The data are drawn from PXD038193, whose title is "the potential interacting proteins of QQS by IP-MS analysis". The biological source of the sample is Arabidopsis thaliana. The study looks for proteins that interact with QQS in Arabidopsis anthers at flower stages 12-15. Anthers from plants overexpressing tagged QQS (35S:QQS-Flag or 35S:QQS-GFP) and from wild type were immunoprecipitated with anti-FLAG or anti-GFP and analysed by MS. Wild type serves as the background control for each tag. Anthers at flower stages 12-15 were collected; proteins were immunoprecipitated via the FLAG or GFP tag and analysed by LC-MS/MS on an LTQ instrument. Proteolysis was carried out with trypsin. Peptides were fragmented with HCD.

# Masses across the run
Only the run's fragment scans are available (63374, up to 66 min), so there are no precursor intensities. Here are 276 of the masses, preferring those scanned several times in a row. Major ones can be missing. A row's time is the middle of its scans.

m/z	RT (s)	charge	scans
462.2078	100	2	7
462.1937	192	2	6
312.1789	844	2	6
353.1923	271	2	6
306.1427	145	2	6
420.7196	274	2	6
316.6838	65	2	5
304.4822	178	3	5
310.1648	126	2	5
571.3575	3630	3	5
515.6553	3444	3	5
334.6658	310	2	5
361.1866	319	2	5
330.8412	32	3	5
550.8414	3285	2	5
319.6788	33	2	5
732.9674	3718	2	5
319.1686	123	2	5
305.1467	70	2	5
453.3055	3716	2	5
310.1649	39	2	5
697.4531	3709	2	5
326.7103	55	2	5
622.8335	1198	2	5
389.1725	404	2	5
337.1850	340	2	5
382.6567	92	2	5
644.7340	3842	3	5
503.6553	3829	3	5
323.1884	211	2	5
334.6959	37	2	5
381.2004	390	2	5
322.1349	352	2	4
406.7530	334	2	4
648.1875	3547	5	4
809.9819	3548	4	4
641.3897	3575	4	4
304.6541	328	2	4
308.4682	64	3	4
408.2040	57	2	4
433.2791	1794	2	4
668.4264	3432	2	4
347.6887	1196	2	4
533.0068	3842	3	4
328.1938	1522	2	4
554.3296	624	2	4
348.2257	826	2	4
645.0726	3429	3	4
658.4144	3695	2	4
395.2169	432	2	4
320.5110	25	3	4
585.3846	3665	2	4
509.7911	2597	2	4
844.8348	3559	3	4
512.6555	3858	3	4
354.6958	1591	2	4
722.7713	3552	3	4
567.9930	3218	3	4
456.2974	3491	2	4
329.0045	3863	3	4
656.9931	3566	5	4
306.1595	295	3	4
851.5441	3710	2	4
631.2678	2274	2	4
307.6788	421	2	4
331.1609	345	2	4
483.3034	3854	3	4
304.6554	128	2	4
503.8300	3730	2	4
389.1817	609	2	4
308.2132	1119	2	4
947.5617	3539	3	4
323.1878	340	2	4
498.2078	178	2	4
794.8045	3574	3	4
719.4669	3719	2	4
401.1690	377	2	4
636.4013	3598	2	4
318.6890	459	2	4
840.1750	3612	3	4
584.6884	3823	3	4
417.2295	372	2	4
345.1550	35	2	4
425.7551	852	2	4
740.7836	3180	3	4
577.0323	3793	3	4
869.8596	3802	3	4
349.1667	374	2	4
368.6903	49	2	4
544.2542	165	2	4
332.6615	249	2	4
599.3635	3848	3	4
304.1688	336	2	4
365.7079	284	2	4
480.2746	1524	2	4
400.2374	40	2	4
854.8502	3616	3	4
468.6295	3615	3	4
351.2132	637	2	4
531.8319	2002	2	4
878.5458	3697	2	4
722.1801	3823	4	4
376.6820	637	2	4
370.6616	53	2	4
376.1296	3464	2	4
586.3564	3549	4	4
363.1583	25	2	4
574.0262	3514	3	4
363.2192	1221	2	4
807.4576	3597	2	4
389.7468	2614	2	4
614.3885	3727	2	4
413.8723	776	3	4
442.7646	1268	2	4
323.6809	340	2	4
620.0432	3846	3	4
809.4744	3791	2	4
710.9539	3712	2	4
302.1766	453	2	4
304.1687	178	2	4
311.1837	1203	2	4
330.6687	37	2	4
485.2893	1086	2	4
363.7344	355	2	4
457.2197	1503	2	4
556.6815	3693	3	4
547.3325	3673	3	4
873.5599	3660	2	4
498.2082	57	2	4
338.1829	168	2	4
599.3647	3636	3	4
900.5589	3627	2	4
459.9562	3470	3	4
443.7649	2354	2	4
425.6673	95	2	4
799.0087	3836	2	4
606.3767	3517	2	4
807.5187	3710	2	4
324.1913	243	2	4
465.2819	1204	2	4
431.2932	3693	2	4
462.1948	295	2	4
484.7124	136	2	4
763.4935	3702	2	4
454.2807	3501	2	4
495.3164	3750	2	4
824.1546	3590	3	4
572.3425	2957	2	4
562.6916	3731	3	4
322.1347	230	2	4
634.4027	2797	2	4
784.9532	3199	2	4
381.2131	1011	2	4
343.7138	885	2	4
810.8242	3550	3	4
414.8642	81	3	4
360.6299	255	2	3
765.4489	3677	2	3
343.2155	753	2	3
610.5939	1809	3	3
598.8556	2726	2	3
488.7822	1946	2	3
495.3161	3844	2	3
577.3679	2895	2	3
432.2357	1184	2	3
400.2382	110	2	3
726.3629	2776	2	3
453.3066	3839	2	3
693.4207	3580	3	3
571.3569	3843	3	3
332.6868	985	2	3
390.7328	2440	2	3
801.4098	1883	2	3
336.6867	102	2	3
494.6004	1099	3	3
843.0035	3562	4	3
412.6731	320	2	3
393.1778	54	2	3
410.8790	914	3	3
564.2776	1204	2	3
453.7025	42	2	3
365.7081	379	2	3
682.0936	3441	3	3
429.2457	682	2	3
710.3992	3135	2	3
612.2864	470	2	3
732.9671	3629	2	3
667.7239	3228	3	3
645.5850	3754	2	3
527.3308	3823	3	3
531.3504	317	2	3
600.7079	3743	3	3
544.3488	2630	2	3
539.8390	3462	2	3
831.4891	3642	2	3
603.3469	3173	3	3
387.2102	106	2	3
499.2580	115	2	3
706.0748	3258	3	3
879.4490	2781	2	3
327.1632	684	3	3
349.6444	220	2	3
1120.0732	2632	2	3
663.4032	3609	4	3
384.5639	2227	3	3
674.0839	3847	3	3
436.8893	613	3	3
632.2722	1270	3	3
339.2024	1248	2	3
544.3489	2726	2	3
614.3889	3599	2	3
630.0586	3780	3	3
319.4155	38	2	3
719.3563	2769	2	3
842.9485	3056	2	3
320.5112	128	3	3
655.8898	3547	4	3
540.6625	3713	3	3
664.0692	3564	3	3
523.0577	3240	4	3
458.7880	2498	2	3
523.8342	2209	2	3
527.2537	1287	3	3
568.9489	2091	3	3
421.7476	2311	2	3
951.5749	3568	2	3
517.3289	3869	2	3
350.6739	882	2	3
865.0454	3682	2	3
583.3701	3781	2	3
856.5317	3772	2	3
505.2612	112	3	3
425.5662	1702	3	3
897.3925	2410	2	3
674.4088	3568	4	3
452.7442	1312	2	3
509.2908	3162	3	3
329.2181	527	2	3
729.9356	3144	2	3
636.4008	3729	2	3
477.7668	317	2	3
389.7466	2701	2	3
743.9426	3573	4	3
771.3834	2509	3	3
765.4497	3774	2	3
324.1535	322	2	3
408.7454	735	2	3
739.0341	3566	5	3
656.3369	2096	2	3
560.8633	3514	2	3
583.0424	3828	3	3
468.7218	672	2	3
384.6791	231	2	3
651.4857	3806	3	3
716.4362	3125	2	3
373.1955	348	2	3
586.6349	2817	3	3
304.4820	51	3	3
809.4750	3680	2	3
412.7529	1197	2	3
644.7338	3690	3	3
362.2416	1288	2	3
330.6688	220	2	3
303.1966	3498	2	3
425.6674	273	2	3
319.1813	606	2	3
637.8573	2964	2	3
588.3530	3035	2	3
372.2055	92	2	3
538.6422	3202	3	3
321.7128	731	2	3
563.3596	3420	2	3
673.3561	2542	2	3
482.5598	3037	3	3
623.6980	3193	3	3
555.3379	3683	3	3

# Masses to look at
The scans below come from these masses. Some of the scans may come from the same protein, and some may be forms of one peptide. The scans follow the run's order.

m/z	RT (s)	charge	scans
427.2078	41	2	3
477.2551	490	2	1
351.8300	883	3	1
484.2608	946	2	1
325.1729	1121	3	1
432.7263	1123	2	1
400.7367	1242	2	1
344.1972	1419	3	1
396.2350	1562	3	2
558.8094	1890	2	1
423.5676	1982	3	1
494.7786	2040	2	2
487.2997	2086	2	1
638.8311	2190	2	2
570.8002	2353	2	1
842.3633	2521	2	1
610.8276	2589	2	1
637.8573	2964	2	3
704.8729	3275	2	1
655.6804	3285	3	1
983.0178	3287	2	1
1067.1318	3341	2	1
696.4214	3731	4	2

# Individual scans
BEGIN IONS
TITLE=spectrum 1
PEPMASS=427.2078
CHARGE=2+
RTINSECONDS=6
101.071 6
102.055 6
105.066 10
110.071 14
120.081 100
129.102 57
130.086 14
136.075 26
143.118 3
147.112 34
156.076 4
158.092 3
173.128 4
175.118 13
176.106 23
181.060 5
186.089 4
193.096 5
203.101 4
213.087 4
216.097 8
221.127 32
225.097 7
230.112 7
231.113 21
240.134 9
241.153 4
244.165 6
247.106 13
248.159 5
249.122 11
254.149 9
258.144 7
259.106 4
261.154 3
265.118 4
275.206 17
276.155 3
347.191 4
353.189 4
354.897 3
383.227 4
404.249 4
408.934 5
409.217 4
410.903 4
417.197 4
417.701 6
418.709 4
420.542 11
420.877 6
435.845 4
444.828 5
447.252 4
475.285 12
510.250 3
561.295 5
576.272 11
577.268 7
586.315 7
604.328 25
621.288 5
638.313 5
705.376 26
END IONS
Peaks accounted for: 147.112 [y1 +K]; 276.155 [y2 +E]; 347.191 [y3 +A]; 510.250 [y4 +Y]; 638.313 [y5 +Q]; 216.097 [b2 +SQ]; 129.102 [y1-H2O]; 130.086 [y1-NH3]; 258.144 [y2-H2O]; 621.288 [y5-NH3]; 101.071 [imm Q]; 102.055 [imm E]; 136.075 [imm Y]
Assignment: SQQYAEK, 90%
From: Threonine--tRNA ligase, mitochondrial 1 (THRRS, O04630)

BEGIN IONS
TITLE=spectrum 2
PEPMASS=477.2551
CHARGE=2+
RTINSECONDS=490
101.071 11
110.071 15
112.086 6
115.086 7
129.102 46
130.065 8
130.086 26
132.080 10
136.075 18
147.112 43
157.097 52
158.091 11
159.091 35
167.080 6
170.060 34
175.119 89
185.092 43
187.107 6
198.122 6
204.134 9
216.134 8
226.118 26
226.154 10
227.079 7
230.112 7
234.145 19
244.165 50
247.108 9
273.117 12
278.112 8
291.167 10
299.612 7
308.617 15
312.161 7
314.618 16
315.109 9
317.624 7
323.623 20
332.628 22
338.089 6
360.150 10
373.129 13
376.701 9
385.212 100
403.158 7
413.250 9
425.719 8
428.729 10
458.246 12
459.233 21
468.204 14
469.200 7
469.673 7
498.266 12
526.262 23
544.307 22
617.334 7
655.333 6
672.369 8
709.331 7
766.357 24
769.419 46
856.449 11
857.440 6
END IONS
Peaks accounted for: 147.112 [y1 +K]; 244.165 [y2 +P]; 544.307 [y6]; 672.369 [y7 +Q]; 769.419 [y8 +P]; 385.212 [y8^2]; 856.449 [y9 +S]; 428.729 [y9^2]; 185.092 [b2 +PS]; 129.102 [y1-H2O]; 130.086 [y1-NH3]; 226.154 [y2-H2O]; 376.701 [y8-NH3^2]; 167.080 [b2-H2O]; 157.097 [a2]; 273.117 [int QSG]; 526.262 [int PQSGGV]; 101.071 [imm Q]
Assignment: PSPQSGGVPK, 99%
From: Cullin-associated NEDD8-dissociated protein 1 (CAND1, Q8L5Y6)

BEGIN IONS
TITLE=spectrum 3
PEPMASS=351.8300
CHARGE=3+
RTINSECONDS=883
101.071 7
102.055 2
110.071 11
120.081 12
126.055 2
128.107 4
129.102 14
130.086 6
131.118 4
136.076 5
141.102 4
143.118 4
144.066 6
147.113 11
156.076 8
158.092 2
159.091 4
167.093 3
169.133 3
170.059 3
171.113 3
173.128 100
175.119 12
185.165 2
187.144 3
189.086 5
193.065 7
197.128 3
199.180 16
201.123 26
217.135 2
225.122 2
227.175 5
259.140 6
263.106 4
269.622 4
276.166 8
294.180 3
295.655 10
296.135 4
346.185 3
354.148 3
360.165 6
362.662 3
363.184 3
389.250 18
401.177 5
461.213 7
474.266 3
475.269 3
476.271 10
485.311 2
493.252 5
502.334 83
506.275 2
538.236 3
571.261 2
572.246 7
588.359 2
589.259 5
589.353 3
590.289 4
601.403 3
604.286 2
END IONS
Peaks accounted for: 156.076 [y1 +H]; 401.177 [y4 +SSA]; 538.236 [y5 +H]; 269.622 [y5^2]; 362.662 [y6^2 +W]; 296.135 [y3-H2O]; 189.086 [a2]; 110.071 [imm H]; 159.091 [imm W]
Assignment: DTLWHSSAH, 55%
From: Threonine--tRNA ligase, mitochondrial 1 (THRRS, O04630), if the peptide is right

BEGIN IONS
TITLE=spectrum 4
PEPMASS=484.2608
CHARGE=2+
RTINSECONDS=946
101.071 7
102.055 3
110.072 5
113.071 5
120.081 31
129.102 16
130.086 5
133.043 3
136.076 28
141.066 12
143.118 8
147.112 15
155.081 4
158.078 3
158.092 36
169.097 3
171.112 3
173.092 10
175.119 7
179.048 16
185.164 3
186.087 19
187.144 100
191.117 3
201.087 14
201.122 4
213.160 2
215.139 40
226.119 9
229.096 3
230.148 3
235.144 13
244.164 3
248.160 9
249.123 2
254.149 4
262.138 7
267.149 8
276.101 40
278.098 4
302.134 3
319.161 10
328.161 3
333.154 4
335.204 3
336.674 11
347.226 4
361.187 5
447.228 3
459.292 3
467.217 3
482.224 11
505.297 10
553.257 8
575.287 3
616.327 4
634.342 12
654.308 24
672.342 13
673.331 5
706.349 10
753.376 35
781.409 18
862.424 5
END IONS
Peaks accounted for: 147.112 [y1 +K]; 262.138 [y2 +D]; 319.161 [y3 +G]; 482.224 [y4 +Y]; 553.257 [y5 +A]; 654.308 [y6 +T]; 753.376 [y7 +V]; 215.139 [b2 +TL]; 129.102 [y1-H2O]; 130.086 [y1-NH3]; 302.134 [y3-NH3]; 187.144 [a2]; 136.076 [imm Y]
Assignment: TLVTAYGDK, 99%
From: Cullin-associated NEDD8-dissociated protein 1 (CAND1, Q8L5Y6)

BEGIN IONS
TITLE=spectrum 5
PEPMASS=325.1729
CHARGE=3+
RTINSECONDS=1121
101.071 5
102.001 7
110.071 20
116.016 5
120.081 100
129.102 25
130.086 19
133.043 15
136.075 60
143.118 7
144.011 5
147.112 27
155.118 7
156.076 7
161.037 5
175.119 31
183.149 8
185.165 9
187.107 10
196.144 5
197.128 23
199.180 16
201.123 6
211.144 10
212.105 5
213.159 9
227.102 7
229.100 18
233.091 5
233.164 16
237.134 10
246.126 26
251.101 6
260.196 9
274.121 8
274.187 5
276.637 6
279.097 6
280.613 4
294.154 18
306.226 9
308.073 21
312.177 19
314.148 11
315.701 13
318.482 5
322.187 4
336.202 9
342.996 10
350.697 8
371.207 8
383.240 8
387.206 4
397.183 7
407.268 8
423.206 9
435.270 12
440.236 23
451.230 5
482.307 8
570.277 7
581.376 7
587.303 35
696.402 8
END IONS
Peaks accounted for: 175.119 [y1 +R]; 312.177 [y2 +H]; 440.236 [y3 +Q]; 587.303 [y4 +F]; 294.154 [y4^2]; 350.697 [y5^2 +I]; 274.121 [b2 +C(cam)L]; 387.206 [b3 +I]; 423.206 [y3-NH3]; 212.105 [y3-NH3^2]; 570.277 [y4-NH3]; 133.043 [a1]; 246.126 [a2]; 101.071 [imm Q]; 110.071 [imm H]; 120.081 [imm F]
Assignment: C(cam)LIFQHR, 99%
From: Threonine--tRNA ligase, mitochondrial 1 (THRRS, O04630)

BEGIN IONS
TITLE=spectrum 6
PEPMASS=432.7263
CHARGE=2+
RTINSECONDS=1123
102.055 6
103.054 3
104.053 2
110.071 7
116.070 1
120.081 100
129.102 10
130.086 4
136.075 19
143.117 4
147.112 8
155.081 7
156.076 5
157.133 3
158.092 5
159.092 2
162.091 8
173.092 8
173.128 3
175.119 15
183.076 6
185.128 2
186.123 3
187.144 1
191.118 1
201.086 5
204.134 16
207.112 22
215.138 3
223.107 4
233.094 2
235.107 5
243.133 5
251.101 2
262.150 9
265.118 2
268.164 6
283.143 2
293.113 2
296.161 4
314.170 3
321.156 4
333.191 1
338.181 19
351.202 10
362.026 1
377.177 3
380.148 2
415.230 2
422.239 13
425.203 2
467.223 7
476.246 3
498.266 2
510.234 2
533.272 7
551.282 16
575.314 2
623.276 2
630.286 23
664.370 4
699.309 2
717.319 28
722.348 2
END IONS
Peaks accounted for: 147.112 [y1 +K]; 204.134 [y2 +G]; 351.202 [y3 +F]; 422.239 [y4 +A]; 551.282 [y5 +E]; 664.370 [y6 +I]; 201.086 [b2 +EA]; 314.170 [b3 +I]; 129.102 [y1-H2O]; 130.086 [y1-NH3]; 186.123 [y2-H2O]; 333.191 [y3-H2O]; 533.272 [y5-H2O]; 183.076 [b2-H2O]; 296.161 [b3-H2O]; 425.203 [b4-H2O]; 102.055 [a1]; 173.092 [a2]; 157.133 [int AI-CO]; 185.128 [int AI]; 215.138 [int IE-CO]; 243.133 [int IE]; 120.081 [imm F]
Assignment: EAIEAFGK, 99%
From: Threonine--tRNA ligase, mitochondrial 1 (THRRS, O04630)

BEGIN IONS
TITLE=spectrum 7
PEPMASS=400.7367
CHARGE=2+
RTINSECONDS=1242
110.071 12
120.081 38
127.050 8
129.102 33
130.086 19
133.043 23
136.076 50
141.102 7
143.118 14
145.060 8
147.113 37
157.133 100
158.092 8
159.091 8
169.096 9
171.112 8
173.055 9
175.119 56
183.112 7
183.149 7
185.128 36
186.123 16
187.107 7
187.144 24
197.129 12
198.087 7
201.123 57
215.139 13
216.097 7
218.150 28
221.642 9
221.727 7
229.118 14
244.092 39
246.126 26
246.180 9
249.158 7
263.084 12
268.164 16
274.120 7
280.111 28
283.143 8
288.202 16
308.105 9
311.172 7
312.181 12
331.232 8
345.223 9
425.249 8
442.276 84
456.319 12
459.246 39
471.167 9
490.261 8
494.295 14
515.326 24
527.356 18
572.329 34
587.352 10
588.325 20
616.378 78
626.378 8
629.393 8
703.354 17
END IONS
Peaks accounted for: 147.113 [y1 +K]; 246.180 [y2 +V]; 456.319 [y4 +PL]; 527.356 [y5 +A]; 274.120 [b2 +C(cam)L]; 129.102 [y1-H2O]; 130.086 [y1-NH3]; 133.043 [a1]; 246.126 [a2]
Assignment: C(cam)LAPLVK, 85%; C(cam)IAPLVK, 5%
From: Cullin-associated NEDD8-dissociated protein 1 (CAND1, Q8L5Y6)

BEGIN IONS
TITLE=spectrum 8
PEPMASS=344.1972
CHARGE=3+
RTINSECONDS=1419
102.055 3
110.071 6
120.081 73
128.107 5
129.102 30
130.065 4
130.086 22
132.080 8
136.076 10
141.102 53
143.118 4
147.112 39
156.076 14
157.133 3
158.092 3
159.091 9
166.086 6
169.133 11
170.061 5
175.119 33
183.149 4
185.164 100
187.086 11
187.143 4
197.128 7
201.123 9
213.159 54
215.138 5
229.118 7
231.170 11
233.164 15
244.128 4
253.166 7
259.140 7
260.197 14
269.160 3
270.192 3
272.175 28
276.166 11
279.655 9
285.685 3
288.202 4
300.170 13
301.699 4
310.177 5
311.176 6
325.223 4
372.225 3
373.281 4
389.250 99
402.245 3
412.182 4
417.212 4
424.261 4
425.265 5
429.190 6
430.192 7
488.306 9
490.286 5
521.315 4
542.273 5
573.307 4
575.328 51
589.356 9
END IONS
Peaks accounted for: 147.112 [y1 +K]; 260.197 [y2 +L]; 373.281 [y3 +L]; 187.143 [y3^2]; 488.306 [y4 +D]; 244.128 [b2 +KD]; 187.086 [b3^2 +E]; 430.192 [b4 +G]; 129.102 [y1-H2O]; 130.086 [y1-NH3]; 412.182 [b4-H2O]; 102.055 [imm E]
Assignment: KDEGIDLLK, 90%
From: Heat shock 70 kDa protein 7, chloroplastic (HSP70-7, Q9LTX9) (or a close relative)

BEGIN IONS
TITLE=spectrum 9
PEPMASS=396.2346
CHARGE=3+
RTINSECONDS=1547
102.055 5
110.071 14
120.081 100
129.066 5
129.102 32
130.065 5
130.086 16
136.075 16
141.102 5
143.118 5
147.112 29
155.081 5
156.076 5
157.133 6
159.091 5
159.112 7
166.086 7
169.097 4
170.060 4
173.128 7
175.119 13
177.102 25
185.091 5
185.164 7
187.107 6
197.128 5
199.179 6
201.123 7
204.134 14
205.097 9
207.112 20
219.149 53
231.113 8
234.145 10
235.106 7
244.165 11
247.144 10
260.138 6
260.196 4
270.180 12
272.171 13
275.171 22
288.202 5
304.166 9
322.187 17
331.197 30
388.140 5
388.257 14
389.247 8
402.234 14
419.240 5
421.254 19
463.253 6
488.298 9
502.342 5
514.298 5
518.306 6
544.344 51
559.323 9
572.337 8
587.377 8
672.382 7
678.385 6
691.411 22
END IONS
Peaks accounted for: 147.112 [y1 +K]; 234.145 [y2 +S]; 331.197 [y3 +P]; 402.234 [y4 +A]; 572.337 [y6 +GL]; 322.187 [b3 +ALH]; 421.254 [b4 +V]; 518.306 [b5 +P]; 672.382 [b7 +PG]; 129.102 [y1-H2O]; 130.086 [y1-NH3]; 157.133 [a2]; 110.071 [imm H]
Assignment: ALHVPPGLAPSK, 99%
From: Serine carboxypeptidase-like 29 (SCPL29, Q949Q7)
Likely co-fragmented peptide: VFGVLAGK (2+, m/z 395.74): 204.134 [y2]; 247.144 [b2]; 275.171 [y3]; 304.166 [b3]; 388.257 [y4]; 544.344 [y6]; 691.411 [y7]

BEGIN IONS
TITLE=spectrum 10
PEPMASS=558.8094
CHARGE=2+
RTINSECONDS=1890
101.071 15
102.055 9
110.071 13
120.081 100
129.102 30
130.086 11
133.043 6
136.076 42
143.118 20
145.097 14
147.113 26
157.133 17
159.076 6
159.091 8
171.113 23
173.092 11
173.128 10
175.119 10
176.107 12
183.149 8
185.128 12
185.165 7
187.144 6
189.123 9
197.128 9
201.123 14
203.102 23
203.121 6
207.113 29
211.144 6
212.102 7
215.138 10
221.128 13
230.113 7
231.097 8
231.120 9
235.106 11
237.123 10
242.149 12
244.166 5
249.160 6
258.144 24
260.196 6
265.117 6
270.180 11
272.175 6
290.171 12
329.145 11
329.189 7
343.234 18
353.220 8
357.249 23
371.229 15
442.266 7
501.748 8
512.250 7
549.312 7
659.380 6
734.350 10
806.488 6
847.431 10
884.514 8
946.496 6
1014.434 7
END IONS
Peaks accounted for: 147.113 [y1 +K]; 231.120 [y5^2]; 734.350 [y7 +C(cam)L]; 847.431 [y8 +L]; 946.496 [y9 +V]; 171.113 [b2 +VA]; 270.180 [b3 +V]; 129.102 [y1-H2O]; 130.086 [y1-NH3]; 143.118 [a2]; 133.043 [imm C(cam)]
Assignment: VAVLC(cam)LAAGDK, 80%
From: Cullin-associated NEDD8-dissociated protein 1 (CAND1, Q8L5Y6), if the peptide is right

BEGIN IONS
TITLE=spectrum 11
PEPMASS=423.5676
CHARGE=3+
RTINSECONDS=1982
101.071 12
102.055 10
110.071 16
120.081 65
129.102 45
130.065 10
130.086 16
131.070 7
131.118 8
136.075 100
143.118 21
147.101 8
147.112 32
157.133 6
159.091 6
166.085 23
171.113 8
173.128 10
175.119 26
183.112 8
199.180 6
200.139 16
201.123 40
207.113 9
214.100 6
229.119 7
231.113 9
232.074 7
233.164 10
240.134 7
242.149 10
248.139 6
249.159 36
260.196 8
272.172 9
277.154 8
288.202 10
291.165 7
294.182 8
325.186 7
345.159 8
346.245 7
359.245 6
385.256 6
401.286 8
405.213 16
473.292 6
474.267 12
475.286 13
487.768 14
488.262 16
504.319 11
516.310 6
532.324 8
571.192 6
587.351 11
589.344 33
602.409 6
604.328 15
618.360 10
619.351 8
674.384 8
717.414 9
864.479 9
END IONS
Peaks accounted for: 147.112 [y1 +K]; 346.245 [y3 +AK]; 475.286 [y4 +E]; 604.328 [y5 +E]; 717.414 [y6 +L]; 864.479 [y7 +F]; 277.154 [b2 +YL]; 405.213 [b3 +Q]; 129.102 [y1-H2O]; 130.086 [y1-NH3]; 487.768 [y8-H2O^2]; 488.262 [y8-NH3^2]; 249.159 [a2]; 101.071 [imm Q]; 102.055 [imm E]; 120.081 [imm F]; 136.075 [imm Y]
Assignment: YLQFLEEAKK, 99%
From: Threonine--tRNA ligase, mitochondrial 1 (THRRS, O04630)

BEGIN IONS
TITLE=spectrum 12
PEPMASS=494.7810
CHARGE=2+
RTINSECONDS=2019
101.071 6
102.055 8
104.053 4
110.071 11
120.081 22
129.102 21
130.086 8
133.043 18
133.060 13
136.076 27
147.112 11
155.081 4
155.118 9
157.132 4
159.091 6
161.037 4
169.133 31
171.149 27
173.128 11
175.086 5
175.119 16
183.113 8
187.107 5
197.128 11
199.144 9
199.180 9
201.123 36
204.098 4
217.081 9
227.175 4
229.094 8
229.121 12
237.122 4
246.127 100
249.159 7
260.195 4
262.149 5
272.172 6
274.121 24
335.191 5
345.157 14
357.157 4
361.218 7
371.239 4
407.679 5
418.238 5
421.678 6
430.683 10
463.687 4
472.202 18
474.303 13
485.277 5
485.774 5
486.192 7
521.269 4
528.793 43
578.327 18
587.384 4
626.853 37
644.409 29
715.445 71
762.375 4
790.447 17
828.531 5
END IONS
Peaks accounted for: 175.119 [y1 +R]; 262.149 [y2 +S]; 361.218 [y3 +V]; 474.303 [y4 +I]; 587.384 [y5 +L]; 644.409 [y6 +G]; 715.445 [y7 +A]; 828.531 [y8 +L]; 274.121 [b2 +C(cam)L]; 345.157 [b3 +A]; 133.043 [a1]; 246.127 [a2]; 485.774 [precursor-H2O^2]
Assignment: C(cam)LAGLIVSR, 90%
From: Cullin-associated NEDD8-dissociated protein 1 (CAND1, Q8L5Y6)

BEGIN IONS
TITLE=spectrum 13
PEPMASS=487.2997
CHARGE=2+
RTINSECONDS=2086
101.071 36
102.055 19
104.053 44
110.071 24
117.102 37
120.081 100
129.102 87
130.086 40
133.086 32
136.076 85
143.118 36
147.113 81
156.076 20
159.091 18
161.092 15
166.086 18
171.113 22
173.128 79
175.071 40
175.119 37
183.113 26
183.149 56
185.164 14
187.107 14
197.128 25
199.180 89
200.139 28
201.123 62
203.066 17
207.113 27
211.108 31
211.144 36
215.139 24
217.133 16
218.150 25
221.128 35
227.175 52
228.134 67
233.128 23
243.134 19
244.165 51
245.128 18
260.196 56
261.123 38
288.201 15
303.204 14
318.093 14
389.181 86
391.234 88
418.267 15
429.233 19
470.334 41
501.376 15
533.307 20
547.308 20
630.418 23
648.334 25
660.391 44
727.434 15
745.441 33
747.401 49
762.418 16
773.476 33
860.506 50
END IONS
Peaks accounted for: 147.113 [y1 +K]; 218.150 [y2 +A]; 418.267 [y4 +TV]; 547.308 [y5 +E]; 660.391 [y6 +L]; 773.476 [y7 +I]; 860.506 [y8 +S]; 201.123 [b2 +IS]; 129.102 [y1-H2O]; 130.086 [y1-NH3]; 200.139 [y2-H2O]; 183.113 [b2-H2O]; 173.128 [a2]; 102.055 [imm E]
Assignment: ISILETVAK, 99%
From: Sister chromatid cohesion protein PDS5 homolog C (PDS5C, Q8GUP3)

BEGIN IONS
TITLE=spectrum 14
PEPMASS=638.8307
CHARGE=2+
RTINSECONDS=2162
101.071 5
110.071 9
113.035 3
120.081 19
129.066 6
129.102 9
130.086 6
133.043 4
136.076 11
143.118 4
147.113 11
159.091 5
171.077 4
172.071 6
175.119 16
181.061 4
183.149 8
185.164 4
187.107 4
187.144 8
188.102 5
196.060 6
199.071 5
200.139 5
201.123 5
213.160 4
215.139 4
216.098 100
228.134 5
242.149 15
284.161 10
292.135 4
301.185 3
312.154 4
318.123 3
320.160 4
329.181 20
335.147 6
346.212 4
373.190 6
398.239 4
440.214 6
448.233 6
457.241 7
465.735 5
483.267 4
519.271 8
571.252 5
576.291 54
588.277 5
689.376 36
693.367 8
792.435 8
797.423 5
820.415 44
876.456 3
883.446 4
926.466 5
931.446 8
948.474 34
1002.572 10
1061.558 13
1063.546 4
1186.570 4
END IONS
Peaks accounted for: 175.119 [y1 +R]; 335.147 [y2 +C(cam)]; 448.233 [y3 +L]; 519.271 [y4 +A]; 576.291 [y5 +G]; 689.376 [y6 +I]; 820.415 [y7 +M]; 948.474 [y8 +Q]; 1061.558 [y9 +I]; 216.098 [b2 +TN]; 329.181 [b3 +I]; 457.241 [b4 +Q]; 588.277 [b5 +M]; 318.123 [y2-NH3]; 931.446 [y8-NH3]; 199.071 [b2-NH3]; 312.154 [b3-NH3]; 440.214 [b4-NH3]; 571.252 [b5-NH3]; 188.102 [a2]; 301.185 [a3]; 129.066 [int GA]; 200.139 [int NI-CO]; 228.134 [int NI]; 242.149 [int IQ]; 373.190 [int IQM]; 101.071 [imm Q]; 133.043 [imm C(cam)]
Assignment: TNIQMIGALC(cam)R, 99%
From: Cullin-associated NEDD8-dissociated protein 1 (CAND1, Q8L5Y6)

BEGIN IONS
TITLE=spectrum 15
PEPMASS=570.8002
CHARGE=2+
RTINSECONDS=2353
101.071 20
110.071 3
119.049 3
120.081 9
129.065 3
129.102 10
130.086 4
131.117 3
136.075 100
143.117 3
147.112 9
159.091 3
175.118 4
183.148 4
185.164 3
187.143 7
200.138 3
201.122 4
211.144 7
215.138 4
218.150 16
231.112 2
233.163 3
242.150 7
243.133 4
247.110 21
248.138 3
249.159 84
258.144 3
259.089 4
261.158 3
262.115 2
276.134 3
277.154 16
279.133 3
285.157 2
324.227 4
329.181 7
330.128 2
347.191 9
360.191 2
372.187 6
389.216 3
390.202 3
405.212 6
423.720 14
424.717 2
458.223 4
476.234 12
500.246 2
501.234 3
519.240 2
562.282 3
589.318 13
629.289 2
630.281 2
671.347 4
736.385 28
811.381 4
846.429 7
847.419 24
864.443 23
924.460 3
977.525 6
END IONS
Against scan 11, this peptide measures about 128.10 Da lighter. Shared peaks include that scan's b2, b3 and y1. Moved by the same mass: that scan's y3 to 218.150 (y2 here), y4 to 347.191 (y3 here), y5 to 476.234 (y4 here), y6 to 589.318 (y5 here), y7 to 736.385 (y6 here).
Peaks accounted for: 147.112 [y1 +K]; 218.150 [y2 +A]; 347.191 [y3 +E]; 476.234 [y4 +E]; 589.318 [y5 +L]; 736.385 [y6 +F]; 864.443 [y7 +Q]; 977.525 [y8 +L]; 277.154 [b2 +YL]; 405.212 [b3 +Q]; 129.102 [y1-H2O]; 130.086 [y1-NH3]; 200.138 [y2-H2O]; 201.122 [y2-NH3]; 329.181 [y3-H2O]; 458.223 [y4-H2O]; 846.429 [y7-H2O]; 847.419 [y7-NH3]; 423.720 [y7-H2O^2]; 249.159 [a2]; 562.282 [precursor-NH3^2]; 215.138 [int LE-CO]; 233.163 [int FL-CO]; 242.150 [int LQ]; 243.133 [int LE]; 248.138 [int QF-CO]; 259.089 [int EE]; 261.158 [int FL]; 276.134 [int QF]; 330.128 [int EEA]; 389.216 [int LQF]; 390.202 [int FLE]; 519.240 [int FLEE]; 101.071 [imm Q]; 120.081 [imm F]; 136.075 [imm Y]
Assignment: YLQFLEEAK, 99%
From: Threonine--tRNA ligase, mitochondrial 1 (THRRS, O04630)

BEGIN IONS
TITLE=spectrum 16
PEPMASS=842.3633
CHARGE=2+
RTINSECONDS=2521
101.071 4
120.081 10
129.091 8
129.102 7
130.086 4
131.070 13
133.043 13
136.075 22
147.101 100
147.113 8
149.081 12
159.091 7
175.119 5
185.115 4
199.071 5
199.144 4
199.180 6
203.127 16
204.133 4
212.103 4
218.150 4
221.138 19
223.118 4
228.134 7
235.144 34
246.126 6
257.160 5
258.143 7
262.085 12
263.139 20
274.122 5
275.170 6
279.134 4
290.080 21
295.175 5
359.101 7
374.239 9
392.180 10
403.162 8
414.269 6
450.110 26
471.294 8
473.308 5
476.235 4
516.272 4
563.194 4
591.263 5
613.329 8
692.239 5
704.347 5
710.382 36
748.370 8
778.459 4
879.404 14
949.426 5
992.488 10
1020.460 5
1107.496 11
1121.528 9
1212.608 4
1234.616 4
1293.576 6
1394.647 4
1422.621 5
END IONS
Peaks accounted for: 147.113 [y1 +K]; 275.170 [y2 +Q]; 374.239 [y3 +V]; 473.308 [y4 +V]; 748.370 [y6 +C(cam)D]; 879.404 [y7 +M]; 992.488 [y8 +I]; 1121.528 [y9 +E]; 1234.616 [y10 +L]; 1394.647 [y11 +C(cam)]; 290.080 [b2 +C(cam)E]; 450.110 [b3 +C(cam)]; 563.194 [b4 +L]; 692.239 [b5 +E]; 129.102 [y1-H2O]; 130.086 [y1-NH3]; 257.160 [y2-H2O]; 258.143 [y2-NH3]; 133.043 [a1]; 262.085 [a2]; 403.162 [int EC(cam)L]; 101.071 [imm Q]
Assignment: C(cam)EC(cam)LEIMC(cam)DVVQK, 99%
From: Cullin-associated NEDD8-dissociated protein 1 (CAND1, Q8L5Y6)

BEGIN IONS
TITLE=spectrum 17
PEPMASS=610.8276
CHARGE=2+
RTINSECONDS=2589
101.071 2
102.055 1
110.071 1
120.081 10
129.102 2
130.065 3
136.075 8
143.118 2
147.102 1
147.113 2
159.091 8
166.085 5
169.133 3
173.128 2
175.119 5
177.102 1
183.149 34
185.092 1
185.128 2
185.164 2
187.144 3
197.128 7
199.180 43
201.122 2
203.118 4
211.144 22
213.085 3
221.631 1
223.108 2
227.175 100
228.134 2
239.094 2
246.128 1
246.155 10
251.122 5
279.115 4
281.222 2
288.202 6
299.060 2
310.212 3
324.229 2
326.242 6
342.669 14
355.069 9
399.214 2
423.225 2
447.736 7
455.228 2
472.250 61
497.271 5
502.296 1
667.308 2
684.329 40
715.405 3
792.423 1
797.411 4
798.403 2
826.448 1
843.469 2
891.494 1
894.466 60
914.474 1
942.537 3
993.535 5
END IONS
Peaks accounted for: 175.119 [y1 +R]; 288.202 [y2 +L]; 502.296 [y4 +VD]; 715.405 [y6 +NV]; 843.469 [y7 +Q]; 942.537 [y8 +V]; 279.115 [b2 +FM]; 251.122 [a2]; 101.071 [imm Q]; 120.081 [imm F]
Assignment: FMVQNVVDLR, 90%
From: Eukaryotic translation initiation factor isoform 4G-2 (EIF(ISO)4G2, O82233)

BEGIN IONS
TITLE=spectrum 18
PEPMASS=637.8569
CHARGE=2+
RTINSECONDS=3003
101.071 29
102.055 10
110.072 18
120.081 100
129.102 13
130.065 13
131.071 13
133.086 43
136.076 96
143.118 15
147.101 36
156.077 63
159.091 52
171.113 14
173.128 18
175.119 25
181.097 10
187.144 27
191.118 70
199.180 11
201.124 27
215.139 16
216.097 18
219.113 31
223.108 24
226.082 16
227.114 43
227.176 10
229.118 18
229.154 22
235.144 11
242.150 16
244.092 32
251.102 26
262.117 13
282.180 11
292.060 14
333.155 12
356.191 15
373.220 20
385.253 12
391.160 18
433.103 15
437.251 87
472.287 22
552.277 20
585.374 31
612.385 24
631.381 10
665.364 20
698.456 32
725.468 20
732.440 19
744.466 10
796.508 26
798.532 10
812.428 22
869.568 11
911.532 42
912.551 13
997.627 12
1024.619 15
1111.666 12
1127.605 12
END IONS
Peaks accounted for: 229.154 [y2 +PL]; 385.253 [y3 +R]; 612.385 [y5 +NL]; 725.468 [y6 +L]; 796.508 [y7 +A]; 911.532 [y8 +D]; 1024.619 [y9 +I]; 1111.666 [y10 +S]; 251.102 [b2 +YS]; 223.108 [a2]; 136.076 [imm Y]
Assignment: YSIDALNLRPL, 99%
From: Serine carboxypeptidase-like 29 (SCPL29, Q949Q7)

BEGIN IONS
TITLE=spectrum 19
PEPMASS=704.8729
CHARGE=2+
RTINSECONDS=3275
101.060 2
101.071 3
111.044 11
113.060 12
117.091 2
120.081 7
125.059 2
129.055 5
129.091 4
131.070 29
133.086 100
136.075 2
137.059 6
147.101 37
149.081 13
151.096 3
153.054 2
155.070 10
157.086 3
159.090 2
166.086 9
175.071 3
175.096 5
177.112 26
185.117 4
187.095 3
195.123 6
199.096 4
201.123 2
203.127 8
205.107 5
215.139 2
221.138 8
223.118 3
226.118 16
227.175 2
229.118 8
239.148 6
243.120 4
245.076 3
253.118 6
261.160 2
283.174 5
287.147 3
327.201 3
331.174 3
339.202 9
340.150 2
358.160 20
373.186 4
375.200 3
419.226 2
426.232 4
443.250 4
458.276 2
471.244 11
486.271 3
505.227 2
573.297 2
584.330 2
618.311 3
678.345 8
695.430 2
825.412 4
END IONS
Peaks accounted for: 166.086 [y1 +F]; 253.118 [y2 +S]; 340.150 [y3 +S]; 678.345 [y6 +PQI]; 825.412 [y7 +F]; 229.118 [b2 +LD]; 358.160 [b3 +E]; 471.244 [b4 +I]; 584.330 [b5 +I]; 201.123 [a2]; 443.250 [a4]; 101.071 [imm Q]; 120.081 [imm F]
Assignment: LDEIIFPQISSF, 99%
From: Cullin-associated NEDD8-dissociated protein 1 (CAND1, Q8L5Y6)

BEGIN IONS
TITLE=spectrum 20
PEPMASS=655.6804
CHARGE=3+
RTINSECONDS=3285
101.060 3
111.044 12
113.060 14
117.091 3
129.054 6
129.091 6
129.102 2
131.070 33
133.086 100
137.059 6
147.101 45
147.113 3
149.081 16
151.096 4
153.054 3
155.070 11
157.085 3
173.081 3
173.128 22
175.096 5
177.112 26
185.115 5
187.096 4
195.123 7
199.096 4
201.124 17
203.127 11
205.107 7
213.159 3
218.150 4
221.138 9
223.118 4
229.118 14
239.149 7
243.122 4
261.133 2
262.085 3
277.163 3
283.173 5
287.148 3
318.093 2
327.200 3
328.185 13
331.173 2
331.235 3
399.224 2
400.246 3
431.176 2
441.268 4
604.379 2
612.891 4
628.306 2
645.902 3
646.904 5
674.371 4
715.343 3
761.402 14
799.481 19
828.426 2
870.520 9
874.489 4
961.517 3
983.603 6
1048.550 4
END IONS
Peaks accounted for: 147.113 [y1 +K]; 218.150 [y2 +A]; 331.235 [y3 +L]; 674.371 [y6 +DDL]; 761.402 [y7 +S]; 874.489 [y8 +L]; 961.517 [y9 +S]; 1048.550 [y10 +S]; 201.124 [b2 +TV]; 129.102 [y1-H2O]; 628.306 [b6-H2O]; 715.343 [b7-H2O]; 828.426 [b8-H2O]; 173.128 [a2]
Assignment: TVTC(cam)IASLASSLSDDLLAK, 99%
From: Cullin-associated NEDD8-dissociated protein 1 (CAND1, Q8L5Y6)

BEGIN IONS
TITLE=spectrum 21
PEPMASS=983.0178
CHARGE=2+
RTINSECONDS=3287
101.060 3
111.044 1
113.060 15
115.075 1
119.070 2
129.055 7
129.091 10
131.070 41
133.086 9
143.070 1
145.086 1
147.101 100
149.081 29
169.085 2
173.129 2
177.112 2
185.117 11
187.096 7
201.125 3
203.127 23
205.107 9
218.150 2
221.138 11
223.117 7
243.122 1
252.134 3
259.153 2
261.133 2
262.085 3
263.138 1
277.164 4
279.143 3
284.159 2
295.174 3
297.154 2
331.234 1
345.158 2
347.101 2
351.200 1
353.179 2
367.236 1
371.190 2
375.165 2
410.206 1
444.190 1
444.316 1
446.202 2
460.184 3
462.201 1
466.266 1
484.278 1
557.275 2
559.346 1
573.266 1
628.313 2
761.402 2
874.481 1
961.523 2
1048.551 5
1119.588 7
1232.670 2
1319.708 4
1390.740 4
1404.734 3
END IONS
Same neutral mass as scan 20, at another charge and at about the same time. Recurring here: scan 20's b2, y2, y3, y7, y8, y9 and y10.
Peaks accounted for: 218.150 [y2 +AK]; 331.234 [y3 +L]; 444.316 [y4 +L]; 559.346 [y5 +D]; 761.402 [y7 +SD]; 874.481 [y8 +L]; 961.523 [y9 +S]; 1048.551 [y10 +S]; 1119.588 [y11 +A]; 1232.670 [y12 +L]; 1319.708 [y13 +S]; 1390.740 [y14 +A]; 201.125 [b2 +TV]; 462.201 [b4 +TC(cam)]; 284.159 [b3-H2O]; 444.190 [b4-H2O]; 557.275 [b5-H2O]; 628.313 [b6-H2O]; 173.129 [a2]
Assignment: TVTC(cam)IASLASSLSDDLLAK, 90%
From: Cullin-associated NEDD8-dissociated protein 1 (CAND1, Q8L5Y6)

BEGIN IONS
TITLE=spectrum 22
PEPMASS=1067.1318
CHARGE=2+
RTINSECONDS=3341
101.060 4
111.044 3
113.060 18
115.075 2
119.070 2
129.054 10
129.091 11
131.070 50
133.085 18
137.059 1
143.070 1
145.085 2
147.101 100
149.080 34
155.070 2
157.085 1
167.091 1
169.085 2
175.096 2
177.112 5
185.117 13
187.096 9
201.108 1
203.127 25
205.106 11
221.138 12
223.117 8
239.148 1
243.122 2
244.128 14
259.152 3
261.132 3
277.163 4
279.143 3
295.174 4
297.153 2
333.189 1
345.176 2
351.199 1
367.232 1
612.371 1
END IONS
Peaks accounted for: 244.128 [y2 +PQ]; 345.176 [y3 +T]; 612.371 [b6]
Assignment: TVVAQIAPTLAPSILVTLTPQ, 30%
From: Cullin-associated NEDD8-dissociated protein 1 (CAND1, Q8L5Y6), if the peptide is right

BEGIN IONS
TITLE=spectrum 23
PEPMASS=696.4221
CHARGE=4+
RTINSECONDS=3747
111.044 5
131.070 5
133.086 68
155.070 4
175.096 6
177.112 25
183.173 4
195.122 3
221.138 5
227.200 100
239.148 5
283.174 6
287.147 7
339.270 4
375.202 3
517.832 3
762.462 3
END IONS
Peaks accounted for: no ion series assigned
Assignment: unassigned

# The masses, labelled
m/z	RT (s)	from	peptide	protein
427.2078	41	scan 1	SQQYAEK	THRRS
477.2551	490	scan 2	PSPQSGGVPK	CAND1
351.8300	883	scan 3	DTLWHSSAH (uncertain)	THRRS, if the peptide is right
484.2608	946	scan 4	TLVTAYGDK	CAND1
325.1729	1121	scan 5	C(cam)LIFQHR	THRRS
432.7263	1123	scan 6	EAIEAFGK	THRRS
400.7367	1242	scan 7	C(cam)LAPLVK	CAND1
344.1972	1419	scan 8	KDEGIDLLK	HSP70-7 (or a close relative)
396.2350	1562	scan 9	ALHVPPGLAPSK	SCPL29
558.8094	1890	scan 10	VAVLC(cam)LAAGDK (uncertain)	CAND1, if the peptide is right
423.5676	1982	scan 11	YLQFLEEAKK	THRRS
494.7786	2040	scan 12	C(cam)LAGLIVSR	CAND1
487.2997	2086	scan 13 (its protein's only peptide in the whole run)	ISILETVAK	PDS5C (rests on one peptide)
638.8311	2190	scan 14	TNIQMIGALC(cam)R	CAND1
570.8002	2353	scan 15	YLQFLEEAK	THRRS
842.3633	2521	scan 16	C(cam)EC(cam)LEIMC(cam)DVVQK	CAND1
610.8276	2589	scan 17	FMVQNVVDLR	EIF(ISO)4G2
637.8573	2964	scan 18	YSIDALNLRPL	SCPL29
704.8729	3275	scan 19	LDEIIFPQISSF	CAND1
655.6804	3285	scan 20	TVTC(cam)IASLASSLSDDLLAK	CAND1
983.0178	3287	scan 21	TVTC(cam)IASLASSLSDDLLAK	CAND1
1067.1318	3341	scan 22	TVVAQIAPTLAPSILVTLTPQ (only a guess)	CAND1, if the peptide is right
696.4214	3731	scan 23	unknown	-

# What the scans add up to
- Scans 1, 5, 6, 11 and 15: 5 peptides of Threonine--tRNA ligase, mitochondrial 1 (THRRS, O04630). These scans cover residues 305-314, 411-417, 515-522 and 624-630 of its 709 residues. Scan 3 may belong here too.
- Scans 2, 4, 7, 12, 14, 16, 19, 20 and 21: 8 peptides of Cullin-associated NEDD8-dissociated protein 1 (CAND1, Q8L5Y6). These scans cover residues 71-77, 148-160, 191-209, 230-240, 353-361, 669-677, 779-788 and 1000-1011 of its 1219 residues. Scans 10 and 22 may belong here too.
- Scans 9 and 18: 2 peptides of Serine carboxypeptidase-like 29 (SCPL29, Q949Q7). These scans cover residues 334-345 and 396-406 of its 479 residues.